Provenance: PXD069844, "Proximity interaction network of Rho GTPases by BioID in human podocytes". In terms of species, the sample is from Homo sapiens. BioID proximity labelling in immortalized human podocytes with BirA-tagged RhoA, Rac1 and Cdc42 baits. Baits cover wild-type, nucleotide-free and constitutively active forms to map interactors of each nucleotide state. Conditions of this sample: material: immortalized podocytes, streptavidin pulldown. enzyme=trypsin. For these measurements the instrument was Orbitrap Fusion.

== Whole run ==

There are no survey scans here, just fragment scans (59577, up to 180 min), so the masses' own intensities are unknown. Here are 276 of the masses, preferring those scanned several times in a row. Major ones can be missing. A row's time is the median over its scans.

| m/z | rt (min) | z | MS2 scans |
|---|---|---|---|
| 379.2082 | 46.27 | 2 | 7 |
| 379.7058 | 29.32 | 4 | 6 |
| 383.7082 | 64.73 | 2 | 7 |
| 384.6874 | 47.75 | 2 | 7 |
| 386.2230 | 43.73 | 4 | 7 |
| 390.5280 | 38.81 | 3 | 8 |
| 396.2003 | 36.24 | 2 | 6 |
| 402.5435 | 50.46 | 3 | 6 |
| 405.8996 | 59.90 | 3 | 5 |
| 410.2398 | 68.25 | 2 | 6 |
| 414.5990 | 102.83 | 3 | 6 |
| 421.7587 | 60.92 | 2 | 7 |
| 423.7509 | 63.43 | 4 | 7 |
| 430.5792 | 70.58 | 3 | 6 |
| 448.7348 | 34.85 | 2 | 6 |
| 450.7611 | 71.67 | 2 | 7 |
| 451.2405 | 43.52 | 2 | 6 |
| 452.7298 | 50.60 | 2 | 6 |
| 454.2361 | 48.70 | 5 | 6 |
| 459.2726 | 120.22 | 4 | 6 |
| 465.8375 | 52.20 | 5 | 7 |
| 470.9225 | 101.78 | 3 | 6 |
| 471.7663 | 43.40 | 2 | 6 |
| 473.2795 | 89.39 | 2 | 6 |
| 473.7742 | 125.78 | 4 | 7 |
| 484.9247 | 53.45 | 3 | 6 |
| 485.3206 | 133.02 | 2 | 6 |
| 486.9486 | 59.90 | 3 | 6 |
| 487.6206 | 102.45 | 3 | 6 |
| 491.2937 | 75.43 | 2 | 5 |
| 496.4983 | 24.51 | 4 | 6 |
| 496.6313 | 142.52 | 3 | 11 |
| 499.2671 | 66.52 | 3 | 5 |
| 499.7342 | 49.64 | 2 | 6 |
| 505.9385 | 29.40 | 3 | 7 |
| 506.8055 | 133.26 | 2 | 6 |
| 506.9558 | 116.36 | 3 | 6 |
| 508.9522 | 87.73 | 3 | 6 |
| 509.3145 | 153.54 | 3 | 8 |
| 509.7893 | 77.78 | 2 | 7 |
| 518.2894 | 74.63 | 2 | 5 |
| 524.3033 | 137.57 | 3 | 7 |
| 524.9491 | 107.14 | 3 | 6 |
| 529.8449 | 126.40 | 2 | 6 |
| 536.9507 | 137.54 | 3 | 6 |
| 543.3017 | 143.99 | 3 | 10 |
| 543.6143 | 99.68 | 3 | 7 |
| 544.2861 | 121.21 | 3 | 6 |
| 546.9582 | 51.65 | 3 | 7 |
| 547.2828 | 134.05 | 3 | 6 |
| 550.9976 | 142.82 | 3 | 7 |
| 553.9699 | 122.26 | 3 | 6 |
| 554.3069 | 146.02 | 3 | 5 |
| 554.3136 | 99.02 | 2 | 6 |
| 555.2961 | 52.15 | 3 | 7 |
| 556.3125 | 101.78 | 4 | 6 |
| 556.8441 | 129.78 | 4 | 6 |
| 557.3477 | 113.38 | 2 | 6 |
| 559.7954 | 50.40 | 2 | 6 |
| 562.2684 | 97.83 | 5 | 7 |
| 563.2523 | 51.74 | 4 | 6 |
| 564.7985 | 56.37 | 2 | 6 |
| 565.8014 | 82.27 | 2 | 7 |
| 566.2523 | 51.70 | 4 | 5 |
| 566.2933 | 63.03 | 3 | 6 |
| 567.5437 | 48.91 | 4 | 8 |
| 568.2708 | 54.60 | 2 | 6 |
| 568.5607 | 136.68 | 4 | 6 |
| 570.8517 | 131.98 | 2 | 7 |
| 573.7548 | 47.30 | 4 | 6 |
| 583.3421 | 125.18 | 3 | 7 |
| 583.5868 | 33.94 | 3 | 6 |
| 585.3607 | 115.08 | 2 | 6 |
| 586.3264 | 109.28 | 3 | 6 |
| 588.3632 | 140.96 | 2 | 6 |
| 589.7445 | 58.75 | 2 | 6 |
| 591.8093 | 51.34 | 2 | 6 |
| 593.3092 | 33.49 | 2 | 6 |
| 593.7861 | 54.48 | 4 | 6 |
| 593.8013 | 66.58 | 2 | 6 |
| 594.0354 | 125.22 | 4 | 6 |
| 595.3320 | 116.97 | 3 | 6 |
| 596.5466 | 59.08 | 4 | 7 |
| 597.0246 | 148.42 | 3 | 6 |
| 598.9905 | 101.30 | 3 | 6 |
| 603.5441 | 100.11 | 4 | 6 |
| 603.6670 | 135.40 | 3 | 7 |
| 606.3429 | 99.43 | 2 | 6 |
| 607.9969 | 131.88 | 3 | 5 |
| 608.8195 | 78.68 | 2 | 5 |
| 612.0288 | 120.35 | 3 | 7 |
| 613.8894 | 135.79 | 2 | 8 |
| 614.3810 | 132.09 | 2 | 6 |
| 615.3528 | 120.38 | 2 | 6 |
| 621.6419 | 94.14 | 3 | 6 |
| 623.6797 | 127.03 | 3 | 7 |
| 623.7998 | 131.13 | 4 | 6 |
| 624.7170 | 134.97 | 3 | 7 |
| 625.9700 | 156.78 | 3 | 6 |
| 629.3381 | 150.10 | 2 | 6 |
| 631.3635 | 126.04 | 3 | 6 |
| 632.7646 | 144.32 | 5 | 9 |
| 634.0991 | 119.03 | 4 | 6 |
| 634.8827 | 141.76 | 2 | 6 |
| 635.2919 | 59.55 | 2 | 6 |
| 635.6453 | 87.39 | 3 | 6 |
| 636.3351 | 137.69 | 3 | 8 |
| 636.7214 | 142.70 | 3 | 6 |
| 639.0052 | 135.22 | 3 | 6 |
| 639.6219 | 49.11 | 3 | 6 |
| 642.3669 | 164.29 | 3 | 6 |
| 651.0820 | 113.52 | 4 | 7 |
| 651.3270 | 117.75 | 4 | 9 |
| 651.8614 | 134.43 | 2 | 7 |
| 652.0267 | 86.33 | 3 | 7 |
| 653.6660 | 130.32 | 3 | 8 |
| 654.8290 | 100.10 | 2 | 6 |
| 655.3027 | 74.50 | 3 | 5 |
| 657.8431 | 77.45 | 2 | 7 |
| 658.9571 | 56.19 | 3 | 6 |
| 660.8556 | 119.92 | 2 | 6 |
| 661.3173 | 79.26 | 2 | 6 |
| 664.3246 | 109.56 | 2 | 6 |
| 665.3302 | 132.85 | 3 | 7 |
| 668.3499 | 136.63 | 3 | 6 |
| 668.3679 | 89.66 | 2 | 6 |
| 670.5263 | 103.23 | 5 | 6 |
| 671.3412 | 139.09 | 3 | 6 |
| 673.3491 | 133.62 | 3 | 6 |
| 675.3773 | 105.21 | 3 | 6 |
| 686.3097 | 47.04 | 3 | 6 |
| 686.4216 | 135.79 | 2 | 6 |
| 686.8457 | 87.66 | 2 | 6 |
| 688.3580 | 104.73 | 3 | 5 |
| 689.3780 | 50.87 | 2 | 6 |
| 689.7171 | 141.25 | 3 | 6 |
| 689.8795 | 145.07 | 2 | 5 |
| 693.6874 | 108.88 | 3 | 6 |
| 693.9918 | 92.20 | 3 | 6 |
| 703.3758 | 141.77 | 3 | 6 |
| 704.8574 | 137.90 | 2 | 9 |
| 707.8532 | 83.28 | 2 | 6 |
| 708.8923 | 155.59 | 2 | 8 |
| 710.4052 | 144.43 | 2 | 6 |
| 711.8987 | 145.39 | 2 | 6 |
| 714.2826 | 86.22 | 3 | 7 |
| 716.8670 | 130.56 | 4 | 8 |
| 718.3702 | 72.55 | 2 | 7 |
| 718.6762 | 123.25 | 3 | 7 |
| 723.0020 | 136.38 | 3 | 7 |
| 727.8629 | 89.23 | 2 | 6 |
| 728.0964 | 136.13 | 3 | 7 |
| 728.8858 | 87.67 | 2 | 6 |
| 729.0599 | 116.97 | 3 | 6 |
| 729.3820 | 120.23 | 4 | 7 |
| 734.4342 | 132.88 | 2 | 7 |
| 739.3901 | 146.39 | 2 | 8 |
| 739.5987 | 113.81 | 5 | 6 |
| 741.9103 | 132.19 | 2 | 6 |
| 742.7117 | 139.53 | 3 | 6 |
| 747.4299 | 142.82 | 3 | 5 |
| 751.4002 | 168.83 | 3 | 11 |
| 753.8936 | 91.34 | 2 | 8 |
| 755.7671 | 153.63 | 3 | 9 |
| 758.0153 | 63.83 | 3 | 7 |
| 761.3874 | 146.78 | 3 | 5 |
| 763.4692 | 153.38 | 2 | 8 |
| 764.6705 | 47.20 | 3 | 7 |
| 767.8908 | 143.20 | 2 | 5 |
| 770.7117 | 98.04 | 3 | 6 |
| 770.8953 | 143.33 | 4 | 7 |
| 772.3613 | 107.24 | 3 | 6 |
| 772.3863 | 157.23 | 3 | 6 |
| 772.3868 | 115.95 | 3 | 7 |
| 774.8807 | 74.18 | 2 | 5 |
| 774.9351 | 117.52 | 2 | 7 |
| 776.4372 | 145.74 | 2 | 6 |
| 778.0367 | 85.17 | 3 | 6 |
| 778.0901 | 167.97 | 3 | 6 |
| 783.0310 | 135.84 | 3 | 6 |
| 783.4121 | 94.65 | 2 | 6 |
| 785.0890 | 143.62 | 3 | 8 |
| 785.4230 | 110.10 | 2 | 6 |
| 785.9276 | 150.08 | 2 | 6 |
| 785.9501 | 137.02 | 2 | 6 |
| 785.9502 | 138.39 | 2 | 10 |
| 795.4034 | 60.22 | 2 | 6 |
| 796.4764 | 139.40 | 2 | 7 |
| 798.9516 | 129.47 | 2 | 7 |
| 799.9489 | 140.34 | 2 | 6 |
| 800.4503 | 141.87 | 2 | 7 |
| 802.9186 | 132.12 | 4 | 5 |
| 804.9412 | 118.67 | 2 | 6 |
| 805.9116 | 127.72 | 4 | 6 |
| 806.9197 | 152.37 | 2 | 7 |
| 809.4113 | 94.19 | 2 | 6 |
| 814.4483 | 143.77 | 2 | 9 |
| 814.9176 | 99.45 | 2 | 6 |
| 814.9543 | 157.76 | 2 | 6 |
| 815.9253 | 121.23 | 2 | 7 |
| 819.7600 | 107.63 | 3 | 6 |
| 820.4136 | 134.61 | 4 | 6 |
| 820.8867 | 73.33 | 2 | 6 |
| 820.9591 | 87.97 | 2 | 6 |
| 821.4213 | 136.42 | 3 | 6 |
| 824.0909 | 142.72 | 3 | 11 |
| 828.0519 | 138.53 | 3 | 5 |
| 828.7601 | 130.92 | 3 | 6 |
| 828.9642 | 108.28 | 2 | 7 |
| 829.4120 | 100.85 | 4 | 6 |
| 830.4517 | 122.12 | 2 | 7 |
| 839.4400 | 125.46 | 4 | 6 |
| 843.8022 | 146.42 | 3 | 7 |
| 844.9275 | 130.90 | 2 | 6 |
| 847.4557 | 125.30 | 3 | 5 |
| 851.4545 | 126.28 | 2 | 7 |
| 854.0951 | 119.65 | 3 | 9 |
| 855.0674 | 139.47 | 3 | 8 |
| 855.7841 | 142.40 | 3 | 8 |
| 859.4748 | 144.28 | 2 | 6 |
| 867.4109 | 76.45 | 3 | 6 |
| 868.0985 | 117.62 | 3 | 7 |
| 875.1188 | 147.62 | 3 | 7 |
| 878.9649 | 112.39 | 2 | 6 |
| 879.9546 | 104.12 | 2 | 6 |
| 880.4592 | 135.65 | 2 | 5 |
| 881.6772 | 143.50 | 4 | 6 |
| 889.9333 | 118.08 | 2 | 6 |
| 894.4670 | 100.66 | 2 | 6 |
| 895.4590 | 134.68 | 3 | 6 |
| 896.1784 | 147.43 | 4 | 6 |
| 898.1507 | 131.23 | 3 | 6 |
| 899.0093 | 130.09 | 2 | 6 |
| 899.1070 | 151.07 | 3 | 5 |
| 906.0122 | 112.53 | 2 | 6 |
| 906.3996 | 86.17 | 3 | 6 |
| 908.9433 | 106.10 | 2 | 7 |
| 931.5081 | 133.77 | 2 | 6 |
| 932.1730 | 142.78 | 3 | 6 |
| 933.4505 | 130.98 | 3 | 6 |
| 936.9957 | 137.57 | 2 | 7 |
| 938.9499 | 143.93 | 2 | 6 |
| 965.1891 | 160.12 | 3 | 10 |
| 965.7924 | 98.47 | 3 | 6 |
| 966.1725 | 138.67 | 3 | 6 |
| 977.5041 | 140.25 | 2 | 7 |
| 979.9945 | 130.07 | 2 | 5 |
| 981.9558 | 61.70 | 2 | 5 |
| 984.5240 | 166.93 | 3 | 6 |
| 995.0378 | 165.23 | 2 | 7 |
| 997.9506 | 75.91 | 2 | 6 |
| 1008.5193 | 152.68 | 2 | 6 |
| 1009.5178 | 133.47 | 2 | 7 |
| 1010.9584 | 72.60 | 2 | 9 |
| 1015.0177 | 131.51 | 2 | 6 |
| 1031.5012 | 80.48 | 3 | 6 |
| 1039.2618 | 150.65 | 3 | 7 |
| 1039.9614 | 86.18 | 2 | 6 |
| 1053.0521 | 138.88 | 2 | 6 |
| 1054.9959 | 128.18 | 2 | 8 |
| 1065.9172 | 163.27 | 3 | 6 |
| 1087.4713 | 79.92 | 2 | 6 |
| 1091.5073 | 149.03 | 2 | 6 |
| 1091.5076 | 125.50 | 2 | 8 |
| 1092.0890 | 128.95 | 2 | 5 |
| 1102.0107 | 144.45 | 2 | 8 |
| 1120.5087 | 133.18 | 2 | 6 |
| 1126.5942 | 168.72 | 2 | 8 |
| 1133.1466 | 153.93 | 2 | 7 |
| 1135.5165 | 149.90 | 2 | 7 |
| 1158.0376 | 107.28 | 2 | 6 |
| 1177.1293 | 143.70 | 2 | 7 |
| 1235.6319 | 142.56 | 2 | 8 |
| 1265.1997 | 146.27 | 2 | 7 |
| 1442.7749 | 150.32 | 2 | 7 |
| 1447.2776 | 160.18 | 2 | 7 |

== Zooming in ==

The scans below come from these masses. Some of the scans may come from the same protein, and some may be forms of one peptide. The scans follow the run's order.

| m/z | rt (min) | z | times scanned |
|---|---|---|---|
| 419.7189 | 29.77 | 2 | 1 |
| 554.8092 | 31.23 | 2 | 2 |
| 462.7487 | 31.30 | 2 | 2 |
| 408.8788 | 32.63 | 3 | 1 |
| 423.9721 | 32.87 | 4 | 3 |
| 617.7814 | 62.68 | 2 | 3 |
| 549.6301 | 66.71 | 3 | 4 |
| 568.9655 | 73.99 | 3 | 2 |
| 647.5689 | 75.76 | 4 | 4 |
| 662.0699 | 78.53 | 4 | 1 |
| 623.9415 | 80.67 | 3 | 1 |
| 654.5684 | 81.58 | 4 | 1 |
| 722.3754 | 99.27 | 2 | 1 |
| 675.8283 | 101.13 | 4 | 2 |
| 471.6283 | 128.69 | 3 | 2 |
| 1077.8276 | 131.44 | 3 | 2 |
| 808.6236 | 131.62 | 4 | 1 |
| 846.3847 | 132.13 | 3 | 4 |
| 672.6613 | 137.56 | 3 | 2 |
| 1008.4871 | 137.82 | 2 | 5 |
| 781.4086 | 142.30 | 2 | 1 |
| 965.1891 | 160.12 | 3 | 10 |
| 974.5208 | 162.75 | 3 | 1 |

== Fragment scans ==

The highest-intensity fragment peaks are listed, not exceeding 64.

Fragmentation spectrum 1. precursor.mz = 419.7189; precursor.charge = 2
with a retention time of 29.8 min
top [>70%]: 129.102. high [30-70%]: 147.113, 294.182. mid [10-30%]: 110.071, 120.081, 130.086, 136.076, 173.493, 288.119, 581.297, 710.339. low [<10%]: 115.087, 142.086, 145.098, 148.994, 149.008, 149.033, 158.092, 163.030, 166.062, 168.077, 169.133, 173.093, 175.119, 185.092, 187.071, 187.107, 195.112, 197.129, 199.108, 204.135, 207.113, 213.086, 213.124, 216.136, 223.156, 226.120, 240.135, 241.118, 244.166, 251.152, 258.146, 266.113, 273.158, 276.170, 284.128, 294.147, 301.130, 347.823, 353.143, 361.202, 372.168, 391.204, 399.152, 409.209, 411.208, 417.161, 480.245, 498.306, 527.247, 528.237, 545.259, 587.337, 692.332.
Assignments:
147.113	y(1) +K
294.182	y(2) +F
409.209	y(3) +D
480.245	y(4) +A
581.297	y(5) +T
710.339	y(6) +E
258.146	b(2) +KE
545.259	b(5) +TAD
692.332	b(6) +F
129.102	y(1)-H2O
130.086	y(1)-NH3
276.170	y(2)-H2O
391.204	y(3)-H2O
240.135	b(2)-H2O
241.118	b(2)-NH3
527.247	b(5)-H2O
528.237	b(5)-NH3
411.208	p-NH3 2+
145.098	internal-TA-CO
173.093	internal-TA
187.071	internal-AD
288.119	internal-TAD
417.161	internal-ETAD
120.081	imm. F
Putative peptide: KETADFK
Reliability: 0.99
Other candidates: none
From: Filamin-A (FLNA, P21333)

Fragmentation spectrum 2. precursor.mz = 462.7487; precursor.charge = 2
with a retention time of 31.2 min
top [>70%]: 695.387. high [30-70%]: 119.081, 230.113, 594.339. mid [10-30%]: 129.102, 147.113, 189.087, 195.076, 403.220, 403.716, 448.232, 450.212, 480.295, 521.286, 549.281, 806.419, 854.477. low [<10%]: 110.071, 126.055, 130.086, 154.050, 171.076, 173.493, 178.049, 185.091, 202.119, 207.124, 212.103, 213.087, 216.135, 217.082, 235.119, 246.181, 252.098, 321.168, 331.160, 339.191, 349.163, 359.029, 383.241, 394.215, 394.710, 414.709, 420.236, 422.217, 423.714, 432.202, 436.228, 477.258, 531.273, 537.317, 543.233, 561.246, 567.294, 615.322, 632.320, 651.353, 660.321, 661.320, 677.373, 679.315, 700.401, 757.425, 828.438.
Assignments:
147.113	y(1) +K
246.181	y(2) +V
383.241	y(3) +H
480.295	y(4) +P
537.317	y(5) +G
594.339	y(6) +G
695.387	y(7) +T
230.113	b(2) +TQ
331.160	b(3) +T
679.315	b(7)
129.102	y(1)-H2O
130.086	y(1)-NH3
677.373	y(7)-H2O
339.191	y(7)-H2O 2+
806.419	y(8)-NH3
403.220	y(8)-H2O 2+
403.716	y(8)-NH3 2+
212.103	b(2)-H2O
213.087	b(2)-NH3
202.119	a(2)
207.124	internal-PH-CO
235.119	internal-PH
349.163	internal-GGPH
110.071	imm. H
Putative peptide: TQTGGPHVK
Reliability: 0.99
Other candidates: none
From: Filamin-A (FLNA, P21333)

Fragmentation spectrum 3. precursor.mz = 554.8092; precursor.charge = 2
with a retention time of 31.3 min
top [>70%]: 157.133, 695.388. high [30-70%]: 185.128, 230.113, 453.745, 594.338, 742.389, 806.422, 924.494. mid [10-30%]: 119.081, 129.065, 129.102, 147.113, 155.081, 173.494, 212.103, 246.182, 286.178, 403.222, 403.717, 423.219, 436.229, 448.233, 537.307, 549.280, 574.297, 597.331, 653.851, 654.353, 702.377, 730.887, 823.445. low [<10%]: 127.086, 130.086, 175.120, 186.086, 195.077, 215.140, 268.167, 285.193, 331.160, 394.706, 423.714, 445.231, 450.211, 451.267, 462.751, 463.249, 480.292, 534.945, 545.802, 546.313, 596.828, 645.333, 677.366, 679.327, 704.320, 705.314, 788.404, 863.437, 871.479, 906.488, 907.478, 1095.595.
Against scan 2, this peptide measures about 184.12 Da heavier. Shared peaks include scan 2's y(1), y(2), y(4), y(5), y(6) and y(7). Moved by the same mass: scan 2's b(7) to 863.437 (b(9) here).
Assignments:
147.113	y(1) +K
246.182	y(2) +V
480.292	y(4) +PH
537.307	y(5) +G
594.338	y(6) +G
695.388	y(7) +T
823.445	y(8) +Q
924.494	y(9) +T
462.751	y(9) 2+
185.128	b(2) +AL
286.178	b(3) +T
863.437	b(9)
129.102	y(1)-H2O
130.086	y(1)-NH3
677.366	y(7)-H2O
806.422	y(8)-NH3
403.222	y(8)-H2O 2+
403.717	y(8)-NH3 2+
906.488	y(9)-H2O
907.478	y(9)-NH3
453.745	y(9)-H2O 2+
268.167	b(3)-H2O
423.219	b(9)-H2O 2+
423.714	b(9)-NH3 2+
157.133	a(2)
545.802	p-H2O 2+
127.086	internal-GP-CO
155.081	internal-GP
212.103	internal-GGP
215.140	internal-LT
230.113	internal-TQ
331.160	internal-TQT
463.249	y(9) 2+ 13C
Putative peptide: ALTQTGGPHVK
Reliability: 0.99
Other candidates: none
From: Filamin-A (FLNA, P21333)
Probable second peptide in the scan: AGAGPGGPPQKPAPSSQR (3+, m/z 553.96): b(2) 129.065, y(1) 175.120, y(5) 574.297, y(6) 645.333, y(7) 742.389, y(10) 1095.595

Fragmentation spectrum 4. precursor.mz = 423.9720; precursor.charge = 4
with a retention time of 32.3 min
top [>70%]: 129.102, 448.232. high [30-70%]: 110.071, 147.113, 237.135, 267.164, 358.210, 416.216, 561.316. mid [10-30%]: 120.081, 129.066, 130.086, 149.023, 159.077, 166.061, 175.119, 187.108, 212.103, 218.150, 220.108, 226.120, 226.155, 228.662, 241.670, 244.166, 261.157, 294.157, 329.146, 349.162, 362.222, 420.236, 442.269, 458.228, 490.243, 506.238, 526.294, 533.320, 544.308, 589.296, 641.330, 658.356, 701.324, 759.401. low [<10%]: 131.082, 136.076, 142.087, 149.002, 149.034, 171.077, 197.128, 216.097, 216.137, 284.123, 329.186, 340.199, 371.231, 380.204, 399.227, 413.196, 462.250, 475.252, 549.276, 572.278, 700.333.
Assignments:
147.113	y(1) +K
261.157	y(2) +N
131.082	y(2) 2+
358.210	y(3) +P
544.308	y(4) +K(+58.01)
658.356	y(5) +N
759.401	y(6) +T
380.204	y(6) 2+
237.135	b(2) +VH
294.157	b(3) +G
448.232	b(5) +PG
561.316	b(6) +I
129.102	y(1)-H2O
130.086	y(1)-NH3
340.199	y(3)-H2O
641.330	y(5)-NH3
420.236	a(5)
533.320	a(6)
212.103	internal-GPG
349.162	internal-HGPG
110.071	imm. H
Putative peptide: VHGPGIQSGTTNK(+58.01)PNK
Reliability: 0.75
Other candidates: none
From: Filamin-A (FLNA, P21333), if the peptide is right

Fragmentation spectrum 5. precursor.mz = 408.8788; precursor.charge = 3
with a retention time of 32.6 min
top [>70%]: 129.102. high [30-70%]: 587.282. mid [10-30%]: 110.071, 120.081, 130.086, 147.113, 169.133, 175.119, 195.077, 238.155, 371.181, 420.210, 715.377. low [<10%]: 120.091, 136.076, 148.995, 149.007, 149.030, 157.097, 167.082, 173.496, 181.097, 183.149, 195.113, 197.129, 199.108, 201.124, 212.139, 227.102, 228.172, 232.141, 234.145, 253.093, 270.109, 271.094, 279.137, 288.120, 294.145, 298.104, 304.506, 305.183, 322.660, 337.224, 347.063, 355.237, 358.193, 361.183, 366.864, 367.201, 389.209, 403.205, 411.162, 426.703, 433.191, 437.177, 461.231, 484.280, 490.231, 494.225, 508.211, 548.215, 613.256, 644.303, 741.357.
Assignments:
147.113	y(1) +K
234.145	y(2) +S
305.183	y(3) +A
420.210	y(4) +D
279.137	y(5) 2+ +H
644.303	y(6) +S
322.660	y(6) 2+
741.357	y(7) +P
371.181	y(7) 2+
355.237	b(3) +(+27.99)-VKV
484.280	b(4) +E
129.102	y(1)-H2O
130.086	y(1)-NH3
426.703	y(8)-H2O 2+
238.155	b(2)-H2O
337.224	b(3)-H2O
228.172	a(2)
403.205	p-NH3 3+
411.162	internal-SHDA
437.177	internal-PSHD
110.071	imm. H
Putative peptide: (+27.99)-VKVEPSHDASK
Reliability: 0.70
Other candidates: none
From: Filamin-A (FLNA, P21333), if the peptide is right

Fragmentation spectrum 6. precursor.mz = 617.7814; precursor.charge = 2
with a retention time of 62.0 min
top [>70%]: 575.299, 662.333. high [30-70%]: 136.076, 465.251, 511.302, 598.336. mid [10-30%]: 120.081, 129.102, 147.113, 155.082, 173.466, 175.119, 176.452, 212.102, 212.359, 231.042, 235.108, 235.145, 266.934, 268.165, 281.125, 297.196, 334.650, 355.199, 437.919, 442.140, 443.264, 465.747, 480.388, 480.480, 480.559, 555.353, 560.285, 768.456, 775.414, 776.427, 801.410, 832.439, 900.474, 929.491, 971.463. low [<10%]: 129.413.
Assignments:
175.119	y(1) +R
575.299	y(5)
662.333	y(6) +S
775.414	y(7) +L
832.439	y(8) +G
929.491	y(9) +P
465.251	y(9) 2+
511.302	y(5)-CH4SO
598.336	y(6)-CH4SO
231.042	b(2)-H2O
442.140	b(5)-H2O
212.102	internal-GPG
268.165	internal-PGL
355.199	internal-PGLS
Putative peptide: C(+58.01)SGPGLSPGM(+15.99)VR
Reliability: 0.99
Other candidates: none
From: Filamin-A (FLNA, P21333)

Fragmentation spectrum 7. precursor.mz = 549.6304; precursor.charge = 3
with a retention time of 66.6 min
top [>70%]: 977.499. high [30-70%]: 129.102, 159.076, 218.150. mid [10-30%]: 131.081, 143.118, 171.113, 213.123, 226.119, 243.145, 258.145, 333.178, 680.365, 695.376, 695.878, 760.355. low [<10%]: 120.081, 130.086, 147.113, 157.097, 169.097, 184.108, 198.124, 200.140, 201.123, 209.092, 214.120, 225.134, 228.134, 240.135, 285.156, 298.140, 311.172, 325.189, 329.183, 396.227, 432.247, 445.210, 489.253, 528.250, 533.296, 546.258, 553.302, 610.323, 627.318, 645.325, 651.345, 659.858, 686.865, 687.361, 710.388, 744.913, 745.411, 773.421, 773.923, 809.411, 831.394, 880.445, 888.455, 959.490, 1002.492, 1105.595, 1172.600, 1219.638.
Assignments:
147.113	y(1) +K
218.150	y(2) +A
333.178	y(3) +D
432.247	y(4) +V
533.296	y(5) +T
680.365	y(6) +F
809.411	y(7) +E
880.445	y(8) +A
977.499	y(9) +P
489.253	y(9) 2+
1105.595	y(10) +K
553.302	y(10) 2+
1219.638	y(11) +N
610.323	y(11) 2+
659.858	y(12) 2+ +V
695.376	y(13) 2+ +A
744.913	y(14) 2+ +V
773.421	y(15) 2+ +G
159.076	b(2) +TG
258.145	b(3) +V
329.183	b(4) +A
129.102	y(1)-H2O
130.086	y(1)-NH3
200.140	y(2)-H2O
201.123	y(2)-NH3
959.490	y(9)-H2O
651.345	y(12)-NH3 2+
686.865	y(13)-NH3 2+
240.135	b(3)-H2O
311.172	b(4)-H2O
131.081	a(2)
143.118	internal-VA-CO
157.097	internal-GV
169.097	internal-PA
171.113	internal-VA
214.120	internal-VN
228.134	internal-GVA
243.145	internal-NK
285.156	internal-AVN
298.140	internal-PAE
445.210	internal-PAEF
546.258	internal-PAEFT
645.325	internal-PAEFTV
120.081	imm. F
687.361	y(13)-NH3 2+ 13C
695.878	y(13) 2+ 13C
745.411	y(14) 2+ 13C
773.923	y(15) 2+ 13C
Putative peptide: TGVAVNKPAEFTVDAK
Reliability: 0.99
Other candidates: none
From: Filamin-A (FLNA, P21333)

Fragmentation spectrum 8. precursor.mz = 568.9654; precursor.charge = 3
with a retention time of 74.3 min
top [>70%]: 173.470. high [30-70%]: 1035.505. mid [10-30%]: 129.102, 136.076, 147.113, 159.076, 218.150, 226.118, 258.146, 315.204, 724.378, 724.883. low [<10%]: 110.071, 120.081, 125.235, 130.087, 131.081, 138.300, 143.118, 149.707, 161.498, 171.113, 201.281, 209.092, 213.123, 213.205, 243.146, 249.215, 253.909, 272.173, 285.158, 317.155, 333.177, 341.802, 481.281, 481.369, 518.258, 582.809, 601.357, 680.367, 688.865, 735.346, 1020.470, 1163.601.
Assignments: nothing assigned
Putative peptide: unidentified

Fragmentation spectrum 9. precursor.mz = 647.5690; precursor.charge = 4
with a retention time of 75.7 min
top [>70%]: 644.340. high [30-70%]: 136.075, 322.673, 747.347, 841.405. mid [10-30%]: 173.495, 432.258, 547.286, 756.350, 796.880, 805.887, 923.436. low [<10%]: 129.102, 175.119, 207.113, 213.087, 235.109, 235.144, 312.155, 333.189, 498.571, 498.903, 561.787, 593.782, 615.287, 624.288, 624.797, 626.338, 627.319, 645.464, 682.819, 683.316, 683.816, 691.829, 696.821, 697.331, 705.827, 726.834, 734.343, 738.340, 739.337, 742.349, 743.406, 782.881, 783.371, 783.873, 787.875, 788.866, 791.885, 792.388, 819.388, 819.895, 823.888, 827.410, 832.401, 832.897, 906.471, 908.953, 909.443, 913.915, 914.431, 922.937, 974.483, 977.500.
Assignments:
175.119	y(1) +R
333.189	y(3) +TG
432.258	y(4) +V
547.286	y(5) +D
644.340	y(6) +P
322.673	y(6) 2+
743.406	y(7) +V
906.471	y(8) +Y
977.500	y(9) +A
974.483	b(8)
624.288	b(11) 2+ +DGT
705.827	b(12) 2+ +Y
756.350	b(13) 2+ +T
805.887	b(14) 2+ +V
841.405	b(15) 2+ +A
922.937	b(16) 2+ +Y
627.319	y(6)-NH3
615.287	b(11)-H2O 2+
696.821	b(12)-H2O 2+
747.347	b(13)-H2O 2+
796.880	b(14)-H2O 2+
832.401	b(15)-H2O 2+
832.897	b(15)-NH3 2+
914.431	b(16)-NH3 2+
207.113	internal-AY-CO
213.087	internal-PD
235.109	internal-AY
312.155	internal-VPD
136.075	imm. Y
923.436	b(16) 2+ 13C
Putative peptide: KTHIQDNHDGTYTVAYVPDVTGR
Reliability: 0.99
Other candidates: none
From: Filamin-A (FLNA, P21333)

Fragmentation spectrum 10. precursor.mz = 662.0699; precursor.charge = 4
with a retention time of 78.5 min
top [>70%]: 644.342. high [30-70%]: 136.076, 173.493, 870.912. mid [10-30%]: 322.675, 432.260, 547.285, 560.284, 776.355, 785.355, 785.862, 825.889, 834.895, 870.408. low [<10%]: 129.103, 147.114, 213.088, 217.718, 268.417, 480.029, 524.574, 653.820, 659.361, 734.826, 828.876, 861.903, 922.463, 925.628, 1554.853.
Assignments: nothing assigned
Putative peptide: not identified

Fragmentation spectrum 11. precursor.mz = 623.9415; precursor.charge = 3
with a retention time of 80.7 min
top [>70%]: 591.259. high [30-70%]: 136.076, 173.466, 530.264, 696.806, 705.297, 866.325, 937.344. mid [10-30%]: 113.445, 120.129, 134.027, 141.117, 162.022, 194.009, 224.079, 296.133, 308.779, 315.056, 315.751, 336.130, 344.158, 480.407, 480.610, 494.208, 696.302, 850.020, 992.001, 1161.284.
Assignments:
336.130	y(2) +C(+58.01)R
494.208	y(4) +SA
591.259	y(5) +P
296.133	y(5) 2+
705.297	y(6) +N
866.325	y(7) +C(+58.01)
937.344	y(8) +A
530.264	b(5)-H2O
136.076	imm. Y
Putative peptide: SPYTVTVGQAC(+58.01)NPSAC(+58.01)R
Reliability: 0.90
Other candidates: none
From: Filamin-A (FLNA, P21333)

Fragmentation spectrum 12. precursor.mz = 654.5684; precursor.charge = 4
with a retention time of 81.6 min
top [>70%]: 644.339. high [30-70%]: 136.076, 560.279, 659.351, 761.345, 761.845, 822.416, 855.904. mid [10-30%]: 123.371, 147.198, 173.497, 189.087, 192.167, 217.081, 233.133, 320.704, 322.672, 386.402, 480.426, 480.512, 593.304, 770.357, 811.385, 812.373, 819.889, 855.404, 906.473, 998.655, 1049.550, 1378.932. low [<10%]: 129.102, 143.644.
Assignments:
644.339	y(6)
322.672	y(6) 2+
906.473	y(8) +YV
770.357	b(13) 2+
819.889	b(14) 2+ +V
855.404	b(15) 2+ +A
761.345	b(13)-H2O 2+
761.845	b(13)-NH3 2+
811.385	b(14)-NH3 2+
136.076	imm. Y
855.904	b(15) 2+ 13C
Putative peptide: KTHIQDNHDGT(+27.99)YTVAYVPDVTGR
Reliability: 0.10
Other candidates: KTHIQDNHDGTYT(+27.99)VAYVPDVTGR (0.10); KT(+27.99)HIQDNHDGTYTVAYVPDVTGR (0.10); (+27.99)-KTHIQDNHDGTYTVAYVPDVTGR (0.05)
The site of the modification is ambiguous.
From: Filamin-A (FLNA, P21333), if the peptide is right

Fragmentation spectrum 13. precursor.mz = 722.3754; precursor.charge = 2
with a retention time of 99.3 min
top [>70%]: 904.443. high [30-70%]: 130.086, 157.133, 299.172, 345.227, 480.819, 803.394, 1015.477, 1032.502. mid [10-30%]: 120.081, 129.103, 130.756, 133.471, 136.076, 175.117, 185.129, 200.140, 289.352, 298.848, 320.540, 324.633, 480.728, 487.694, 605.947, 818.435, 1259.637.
Assignments:
175.117	y(1) +R
345.227	y(3) +GL
803.394	y(7)
904.443	y(8) +T
1032.502	y(9) +Q
1259.637	y(11) +NL
185.129	b(2) +IA
299.172	b(3) +N
1015.477	y(9)-NH3
157.133	a(2)
Putative peptide: IANLQTDLS(+27.99)DGLR
Reliability: 0.85
Other candidates: none
From: Filamin-A (FLNA, P21333)

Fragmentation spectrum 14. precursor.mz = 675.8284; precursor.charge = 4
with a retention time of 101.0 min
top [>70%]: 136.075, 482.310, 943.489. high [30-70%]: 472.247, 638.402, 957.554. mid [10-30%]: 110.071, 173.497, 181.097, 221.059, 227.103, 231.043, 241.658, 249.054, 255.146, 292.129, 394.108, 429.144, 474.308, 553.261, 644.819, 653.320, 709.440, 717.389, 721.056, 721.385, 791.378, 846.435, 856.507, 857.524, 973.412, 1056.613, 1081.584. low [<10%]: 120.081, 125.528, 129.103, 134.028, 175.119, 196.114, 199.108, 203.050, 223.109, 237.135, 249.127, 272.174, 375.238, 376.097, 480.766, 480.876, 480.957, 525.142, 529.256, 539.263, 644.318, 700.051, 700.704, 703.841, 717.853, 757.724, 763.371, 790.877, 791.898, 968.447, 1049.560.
Assignments:
175.119	y(1) +R
272.174	y(2) +P
482.310	y(4) +PI
241.658	y(4) 2+
638.402	y(6) +GV
709.440	y(7) +A
856.507	y(8) +F
957.554	y(9) +T
1056.613	y(10) +V
721.056	y(20) 3+
249.054	b(2) +C(+58.01)S
255.146	y(2)-NH3
231.043	b(2)-H2O
394.108	b(3)-H2O
134.028	a(1)
221.059	a(2)
181.097	internal-PT-H2O
199.108	internal-PT
237.135	internal-VH
292.129	internal-YQ
110.071	imm. H
120.081	imm. F
136.075	imm. Y
721.385	y(20) 3+ 13C
Putative peptide: C(+58.01)SYQPTM(+15.99)EGVHTVHVTFAGVPIPR
Reliability: 0.90
Other candidates: none
From: Filamin-A (FLNA, P21333)

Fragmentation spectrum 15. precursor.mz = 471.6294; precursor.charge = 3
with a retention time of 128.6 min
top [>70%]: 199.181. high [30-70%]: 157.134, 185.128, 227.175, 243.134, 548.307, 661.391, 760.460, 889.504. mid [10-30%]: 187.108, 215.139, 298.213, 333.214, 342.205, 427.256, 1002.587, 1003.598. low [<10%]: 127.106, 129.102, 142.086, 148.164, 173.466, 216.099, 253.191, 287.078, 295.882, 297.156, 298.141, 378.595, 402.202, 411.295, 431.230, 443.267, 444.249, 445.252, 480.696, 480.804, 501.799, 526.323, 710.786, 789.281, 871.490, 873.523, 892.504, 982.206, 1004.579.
Assignments:
333.214	y(2) +K(+58.01)K
548.307	y(4) +SQ
661.391	y(5) +L
760.460	y(6) +V
889.504	y(7) +E
445.252	y(7) 2+
1002.587	y(8) +L
501.799	y(8) 2+
227.175	b(2) +LI
298.213	b(3) +A
411.295	b(4) +L
129.102	y(1)-H2O
444.249	y(3)-NH3
871.490	y(7)-H2O
199.181	a(2)
157.134	internal-IA-CO
185.128	internal-IA
215.139	internal-LE-CO
216.099	internal-SQ
243.134	internal-LE
342.205	internal-LEV
402.202	internal-SQK(+58.01)
427.256	internal-ALLE
1003.598	y(8) 13C
Putative peptide: LIALLEVLSQK(+58.01)K
Reliability: 0.50
Other candidates: LIALLEVLSQKK(+58.01) (0.25)
The site of the modification is ambiguous.
From: Filamin-A (FLNA, P21333), if the peptide is right

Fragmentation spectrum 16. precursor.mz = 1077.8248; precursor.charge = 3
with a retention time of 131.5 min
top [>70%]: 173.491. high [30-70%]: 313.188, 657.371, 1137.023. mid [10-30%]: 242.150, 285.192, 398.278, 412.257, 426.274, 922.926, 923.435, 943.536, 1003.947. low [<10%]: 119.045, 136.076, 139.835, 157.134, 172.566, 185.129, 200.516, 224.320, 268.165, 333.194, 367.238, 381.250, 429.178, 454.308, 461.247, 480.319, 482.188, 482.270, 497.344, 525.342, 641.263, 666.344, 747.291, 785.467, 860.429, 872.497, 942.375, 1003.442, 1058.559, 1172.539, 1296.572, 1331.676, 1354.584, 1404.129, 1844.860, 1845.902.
Assignments:
461.247	y(4)
657.371	y(6) +PV
785.467	y(7) +K
872.497	y(8) +S
943.536	y(9) +A
1058.559	y(10) +D
1331.676	y(12) +SW
666.344	y(12) 2+
1844.860	y(16)
922.926	y(16) 2+
1003.442	y(17) 2+ +C(+58.01)
1137.023	y(20) 2+ +PGL
1172.539	y(21) 2+ +A
1296.572	y(23) 2+ +SC(+58.01)
185.129	b(2) +AL
242.150	b(3) +G
313.188	b(4) +A
426.274	b(5) +L
525.342	b(6) +V
157.134	a(2)
285.192	a(4)
398.278	a(5)
497.344	a(6)
268.165	internal-PGL
412.257	internal-SKPV
429.178	internal-PGLC(+58.01)
641.263	internal-PGLC(+58.01)PD
923.435	y(16) 2+ 13C
1003.947	y(17) 2+ 13C
Putative peptide: ALGALVDSC(+58.01)APGLC(+58.01)PDWDSWDASKPVTNAR
Reliability: 0.99
Other candidates: none
From: Filamin-A (FLNA, P21333)

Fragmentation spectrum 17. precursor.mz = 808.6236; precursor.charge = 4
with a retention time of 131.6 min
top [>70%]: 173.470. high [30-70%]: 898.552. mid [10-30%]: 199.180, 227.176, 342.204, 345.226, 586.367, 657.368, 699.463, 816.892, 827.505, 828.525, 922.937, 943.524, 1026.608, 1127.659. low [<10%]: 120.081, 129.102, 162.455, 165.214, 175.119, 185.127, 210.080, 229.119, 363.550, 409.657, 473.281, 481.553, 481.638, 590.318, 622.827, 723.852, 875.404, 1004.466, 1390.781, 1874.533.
Same neutral mass as scan 16, in a different charge state and at about the same time. Recurring here: scan 16's b(2), y(6), y(9) and y(16) 2+.
Assignments:
175.119	y(1) +R
657.368	y(6)
943.524	y(9) +ASK
622.827	y(11) 2+ +WD
723.852	y(13) 2+ +DS
816.892	y(14) 2+ +W
922.937	y(16) 2+ +PD
185.127	b(2) +AL
Putative peptide: ALGALVDSC(+58.01)APGLC(+58.01)PDWDSWDASKPVTNAR
Reliability: 0.90
Other candidates: none
From: Filamin-A (FLNA, P21333)
Probable second peptide in the scan: LLDFTQAQILQGLR (2+, m/z 808.46): b(2) 227.176, b(3) 342.204, y(3) 345.226, y(4) 473.281, y(5) 586.367, b(5) 590.318, y(7) 827.505, y(8) 898.552, y(9) 1026.608, y(10) 1127.659

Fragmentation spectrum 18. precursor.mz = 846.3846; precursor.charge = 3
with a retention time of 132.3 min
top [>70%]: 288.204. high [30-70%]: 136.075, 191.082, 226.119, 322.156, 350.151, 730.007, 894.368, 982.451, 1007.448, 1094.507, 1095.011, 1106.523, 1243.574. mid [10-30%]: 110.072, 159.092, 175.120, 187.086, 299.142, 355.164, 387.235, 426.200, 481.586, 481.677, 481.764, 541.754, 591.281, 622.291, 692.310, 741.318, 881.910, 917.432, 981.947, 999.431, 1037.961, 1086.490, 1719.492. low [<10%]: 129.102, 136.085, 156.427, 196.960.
Assignments:
175.120	y(1) +R
288.204	y(2) +I
894.368	y(7)
1007.448	y(8) +L
1106.523	y(9) +V
1243.574	y(10) +H
622.291	y(10) 2+
881.910	y(15) 2+
917.432	y(16) 2+ +A
981.947	y(17) 2+ +E
1094.507	y(19) 2+ +PQ
730.007	y(19) 3+
350.151	b(2) +YW
322.156	a(2)
226.119	internal-PQ
355.164	internal-PQE
426.200	internal-PQEA
110.072	imm. H
136.075	imm. Y
159.092	imm. W
982.451	y(17) 2+ 13C
1095.011	y(19) 2+ 13C
Putative peptide: YWPQEAGEYAVHVLC(+58.01)NSEDIR
Reliability: 0.99
Other candidates: none
From: Filamin-A (FLNA, P21333)

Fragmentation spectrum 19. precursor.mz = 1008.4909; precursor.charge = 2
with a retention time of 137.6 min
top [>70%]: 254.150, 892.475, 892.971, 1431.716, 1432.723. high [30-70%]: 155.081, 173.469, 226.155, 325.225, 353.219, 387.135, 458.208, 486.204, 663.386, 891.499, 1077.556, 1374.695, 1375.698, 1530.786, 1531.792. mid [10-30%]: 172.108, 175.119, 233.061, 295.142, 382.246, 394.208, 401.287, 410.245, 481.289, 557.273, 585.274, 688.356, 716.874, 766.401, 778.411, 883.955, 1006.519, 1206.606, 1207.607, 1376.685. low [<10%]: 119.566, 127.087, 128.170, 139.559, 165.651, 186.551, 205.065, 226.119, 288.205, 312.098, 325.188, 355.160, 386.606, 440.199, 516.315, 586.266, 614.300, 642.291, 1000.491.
Assignments:
175.119	y(1) +R
288.205	y(2) +I
401.287	y(3) +I
516.315	y(4) +D
663.386	y(5) +F
778.411	y(6) +D
891.499	y(7) +I
1006.519	y(8) +D
1077.556	y(9) +A
1206.606	y(10) +E
1374.695	y(12) +PA
1431.716	y(13) +G
1530.786	y(14) +V
892.475	y(17) 2+ +PGV
233.061	b(2) +C(+58.01)A
387.135	b(4) +PG
486.204	b(5) +V
585.274	b(6) +V
642.291	b(7) +G
883.955	y(17)-NH3 2+
312.098	b(3)-H2O
205.065	a(2)
458.208	a(5)
557.273	a(6)
614.300	a(7)
226.119	internal-APG
254.150	internal-PGV
325.188	internal-APGV
353.219	internal-PGVV
355.160	internal-GPAE
410.245	internal-PGVVG
892.971	y(17) 2+ 13C
1207.607	y(10) 13C
1375.698	y(12) 13C
1432.723	y(13) 13C
1531.792	y(14) 13C
Putative peptide: C(+58.01)APGVVGPAEADIDFDIIR
Reliability: 0.99
Other candidates: none
From: Filamin-A (FLNA, P21333)

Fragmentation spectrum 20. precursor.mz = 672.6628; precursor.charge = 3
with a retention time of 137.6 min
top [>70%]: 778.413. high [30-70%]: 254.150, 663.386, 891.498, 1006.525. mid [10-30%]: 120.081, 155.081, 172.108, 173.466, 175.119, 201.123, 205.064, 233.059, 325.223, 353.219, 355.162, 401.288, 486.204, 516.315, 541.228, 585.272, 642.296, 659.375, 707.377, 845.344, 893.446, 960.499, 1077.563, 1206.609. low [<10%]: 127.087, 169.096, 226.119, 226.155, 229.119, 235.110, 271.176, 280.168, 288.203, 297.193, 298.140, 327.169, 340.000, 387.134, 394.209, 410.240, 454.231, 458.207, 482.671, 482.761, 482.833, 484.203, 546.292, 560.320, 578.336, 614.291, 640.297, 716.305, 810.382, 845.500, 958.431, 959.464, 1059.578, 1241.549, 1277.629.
Same neutral mass as scan 19, in a different charge state and at about the same time. The peaks in common include that scan's y(3), y(4), y(5), y(6), y(7), y(8), y(9) and y(10).
Assignments:
175.119	y(1) +R
288.203	y(2) +I
401.288	y(3) +I
516.315	y(4) +D
663.386	y(5) +F
778.413	y(6) +D
891.498	y(7) +I
1006.525	y(8) +D
1077.563	y(9) +A
1206.609	y(10) +E
1277.629	y(11) +A
233.059	b(2) +C(+58.01)A
387.134	b(4) +PG
486.204	b(5) +V
585.272	b(6) +V
642.296	b(7) +G
810.382	b(9) +PA
271.176	y(2)-NH3
205.064	a(2)
458.207	a(5)
127.087	internal-PG-CO
155.081	internal-PG
169.096	internal-AP
201.123	internal-DI-CO
226.119	internal-APG
229.119	internal-DI
254.150	internal-PGV
298.140	internal-PAE
353.219	internal-PGVV
355.162	internal-GPAE
410.240	internal-PGVVG
484.203	internal-PAEAD
120.081	imm. F
Putative peptide: C(+58.01)APGVVGPAEADIDFDIIR
Reliability: 0.99
Other candidates: none
From: Filamin-A (FLNA, P21333)

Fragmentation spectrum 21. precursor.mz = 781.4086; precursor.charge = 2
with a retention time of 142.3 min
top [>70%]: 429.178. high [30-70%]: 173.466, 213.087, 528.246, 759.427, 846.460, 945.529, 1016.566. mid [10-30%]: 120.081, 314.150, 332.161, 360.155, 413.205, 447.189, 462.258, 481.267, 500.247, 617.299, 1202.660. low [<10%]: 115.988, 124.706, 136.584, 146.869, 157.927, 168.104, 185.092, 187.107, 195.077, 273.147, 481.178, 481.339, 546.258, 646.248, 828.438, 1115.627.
Assignments:
462.258	y(4)
759.427	y(7) +PSL
846.460	y(8) +S
945.529	y(9) +V
1016.566	y(10) +A
1115.627	y(11) +V
1202.660	y(12) +S
213.087	b(2) +(+27.99)-SP
360.155	b(3) +F
447.189	b(4) +S
546.258	b(5) +V
617.299	b(6) +A
195.077	b(2)-H2O
429.178	b(4)-H2O
528.246	b(5)-H2O
185.092	a(2)
332.161	a(3)
187.107	internal-SV
413.205	internal-PSLD
120.081	imm. F
Putative peptide: (+27.99)-SPFSVAVSPSLDLSK
Reliability: 0.90
Other candidates: none
From: Filamin-A (FLNA, P21333)

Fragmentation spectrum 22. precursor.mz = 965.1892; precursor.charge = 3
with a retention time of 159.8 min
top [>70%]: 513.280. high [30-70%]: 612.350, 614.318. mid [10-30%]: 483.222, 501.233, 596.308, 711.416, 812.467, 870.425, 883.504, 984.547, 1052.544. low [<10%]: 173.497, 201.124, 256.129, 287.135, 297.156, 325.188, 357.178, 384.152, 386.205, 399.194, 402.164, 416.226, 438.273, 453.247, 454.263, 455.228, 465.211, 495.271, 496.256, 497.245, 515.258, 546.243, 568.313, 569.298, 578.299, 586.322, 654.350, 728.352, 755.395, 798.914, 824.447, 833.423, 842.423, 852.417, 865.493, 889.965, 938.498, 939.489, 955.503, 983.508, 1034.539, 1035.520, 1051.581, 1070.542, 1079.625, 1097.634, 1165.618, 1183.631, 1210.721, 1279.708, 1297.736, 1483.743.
Assignments:
416.226	y(4)
513.280	y(5) +P
612.350	y(6) +V
711.416	y(7) +V
812.467	y(8) +T
883.504	y(9) +A
984.547	y(10) +T
1097.634	y(11) +L
1210.721	y(12) +L
386.205	b(5)
501.233	b(6) +D
614.318	b(7) +I
824.447	b(9) +PI
938.498	b(10) +N
1051.581	b(11) +I
1483.743	b(15)
495.271	y(5)-H2O
496.256	y(5)-NH3
865.493	y(9)-H2O
1079.625	y(11)-H2O
297.156	b(4)-H2O
483.222	b(6)-H2O
596.308	b(7)-H2O
586.322	a(7)
201.124	internal-IS
287.135	internal-GSAA
325.188	internal-PIN
438.273	internal-IPIN
654.350	internal-PINISE
Putative peptide: VGSAADIPINISETDLSLLTATVVPPSGR
Reliability: 0.99
Other candidates: none
From: Filamin-A (FLNA, P21333)

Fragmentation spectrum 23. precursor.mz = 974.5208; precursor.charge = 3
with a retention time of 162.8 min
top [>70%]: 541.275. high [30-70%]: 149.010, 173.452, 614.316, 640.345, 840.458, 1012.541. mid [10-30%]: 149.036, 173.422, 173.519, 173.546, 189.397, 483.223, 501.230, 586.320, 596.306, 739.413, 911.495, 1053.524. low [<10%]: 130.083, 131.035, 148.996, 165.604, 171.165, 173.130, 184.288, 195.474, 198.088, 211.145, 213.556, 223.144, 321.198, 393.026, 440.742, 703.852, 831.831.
Assignments:
541.275	y(5)
640.345	y(6) +V
739.413	y(7) +V
840.458	y(8) +T
911.495	y(9) +A
1012.541	y(10) +T
501.230	b(6)
614.316	b(7) +I
483.223	b(6)-H2O
596.306	b(7)-H2O
586.320	a(7)
211.145	internal-IP
Putative peptide: VGSAADIPINISETDLSLLTATVVPPS(+27.99)GR
Reliability: 0.35
Other candidates: none
From: Filamin-A (FLNA, P21333), if the peptide is right

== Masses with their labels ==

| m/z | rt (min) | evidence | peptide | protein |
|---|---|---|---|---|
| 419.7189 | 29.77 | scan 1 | KETADFK | FLNA |
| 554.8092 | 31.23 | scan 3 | ALTQTGGPHVK | FLNA |
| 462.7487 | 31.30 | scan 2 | TQTGGPHVK | FLNA |
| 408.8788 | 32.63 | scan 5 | (+27.99)-VKVEPSHDASK (uncertain) | FLNA, if the peptide is right |
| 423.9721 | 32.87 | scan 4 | VHGPGIQSGTTNK(+58.01)PNK (uncertain) | FLNA, if the peptide is right |
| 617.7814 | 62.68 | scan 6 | C(+58.01)SGPGLSPGM(+15.99)VR | FLNA |
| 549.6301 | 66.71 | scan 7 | TGVAVNKPAEFTVDAK | FLNA |
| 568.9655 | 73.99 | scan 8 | unknown | - |
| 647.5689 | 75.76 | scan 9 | KTHIQDNHDGTYTVAYVPDVTGR | FLNA |
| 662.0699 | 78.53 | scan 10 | unknown | - |
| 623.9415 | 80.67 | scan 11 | SPYTVTVGQAC(+58.01)NPSAC(+58.01)R | FLNA |
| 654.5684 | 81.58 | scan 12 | KTHIQDNHDGT(+27.99)YTVAYVPDVTGR (only a guess) | FLNA, if the peptide is right |
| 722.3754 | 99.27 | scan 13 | IANLQTDLS(+27.99)DGLR | FLNA |
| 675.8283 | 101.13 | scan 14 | C(+58.01)SYQPTM(+15.99)EGVHTVHVTFAGVPIPR | FLNA |
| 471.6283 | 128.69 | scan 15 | LIALLEVLSQK(+58.01)K (only a guess) | FLNA, if the peptide is right |
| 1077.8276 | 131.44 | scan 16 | ALGALVDSC(+58.01)APGLC(+58.01)PDWDSWDASKPVTNAR | FLNA |
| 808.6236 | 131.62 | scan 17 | ALGALVDSC(+58.01)APGLC(+58.01)PDWDSWDASKPVTNAR | FLNA |
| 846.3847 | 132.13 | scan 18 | YWPQEAGEYAVHVLC(+58.01)NSEDIR | FLNA |
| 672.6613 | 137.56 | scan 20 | C(+58.01)APGVVGPAEADIDFDIIR | FLNA |
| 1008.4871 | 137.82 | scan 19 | C(+58.01)APGVVGPAEADIDFDIIR | FLNA |
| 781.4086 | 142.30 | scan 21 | (+27.99)-SPFSVAVSPSLDLSK | FLNA |
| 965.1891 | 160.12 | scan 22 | VGSAADIPINISETDLSLLTATVVPPSGR | FLNA |
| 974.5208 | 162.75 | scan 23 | VGSAADIPINISETDLSLLTATVVPPS(+27.99)GR (only a guess) | FLNA, if the peptide is right |

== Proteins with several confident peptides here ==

- Scans 1, 2, 3, 6, 7, 9, 11, 13, 14, 16, 17, 18, 19, 20, 21 and 22: 14 peptides of Filamin-A (FLNA, P21333). These scans cover residues 64-76, 197-226, 444-484, 498-504, 635-655, 685-700, 810-828, 959-973, 1284-1294, 1453-1464, 1593-1615 and 1965-1993 of its 2647 residues. Scans 4, 5, 12, 15 and 23 may belong here too.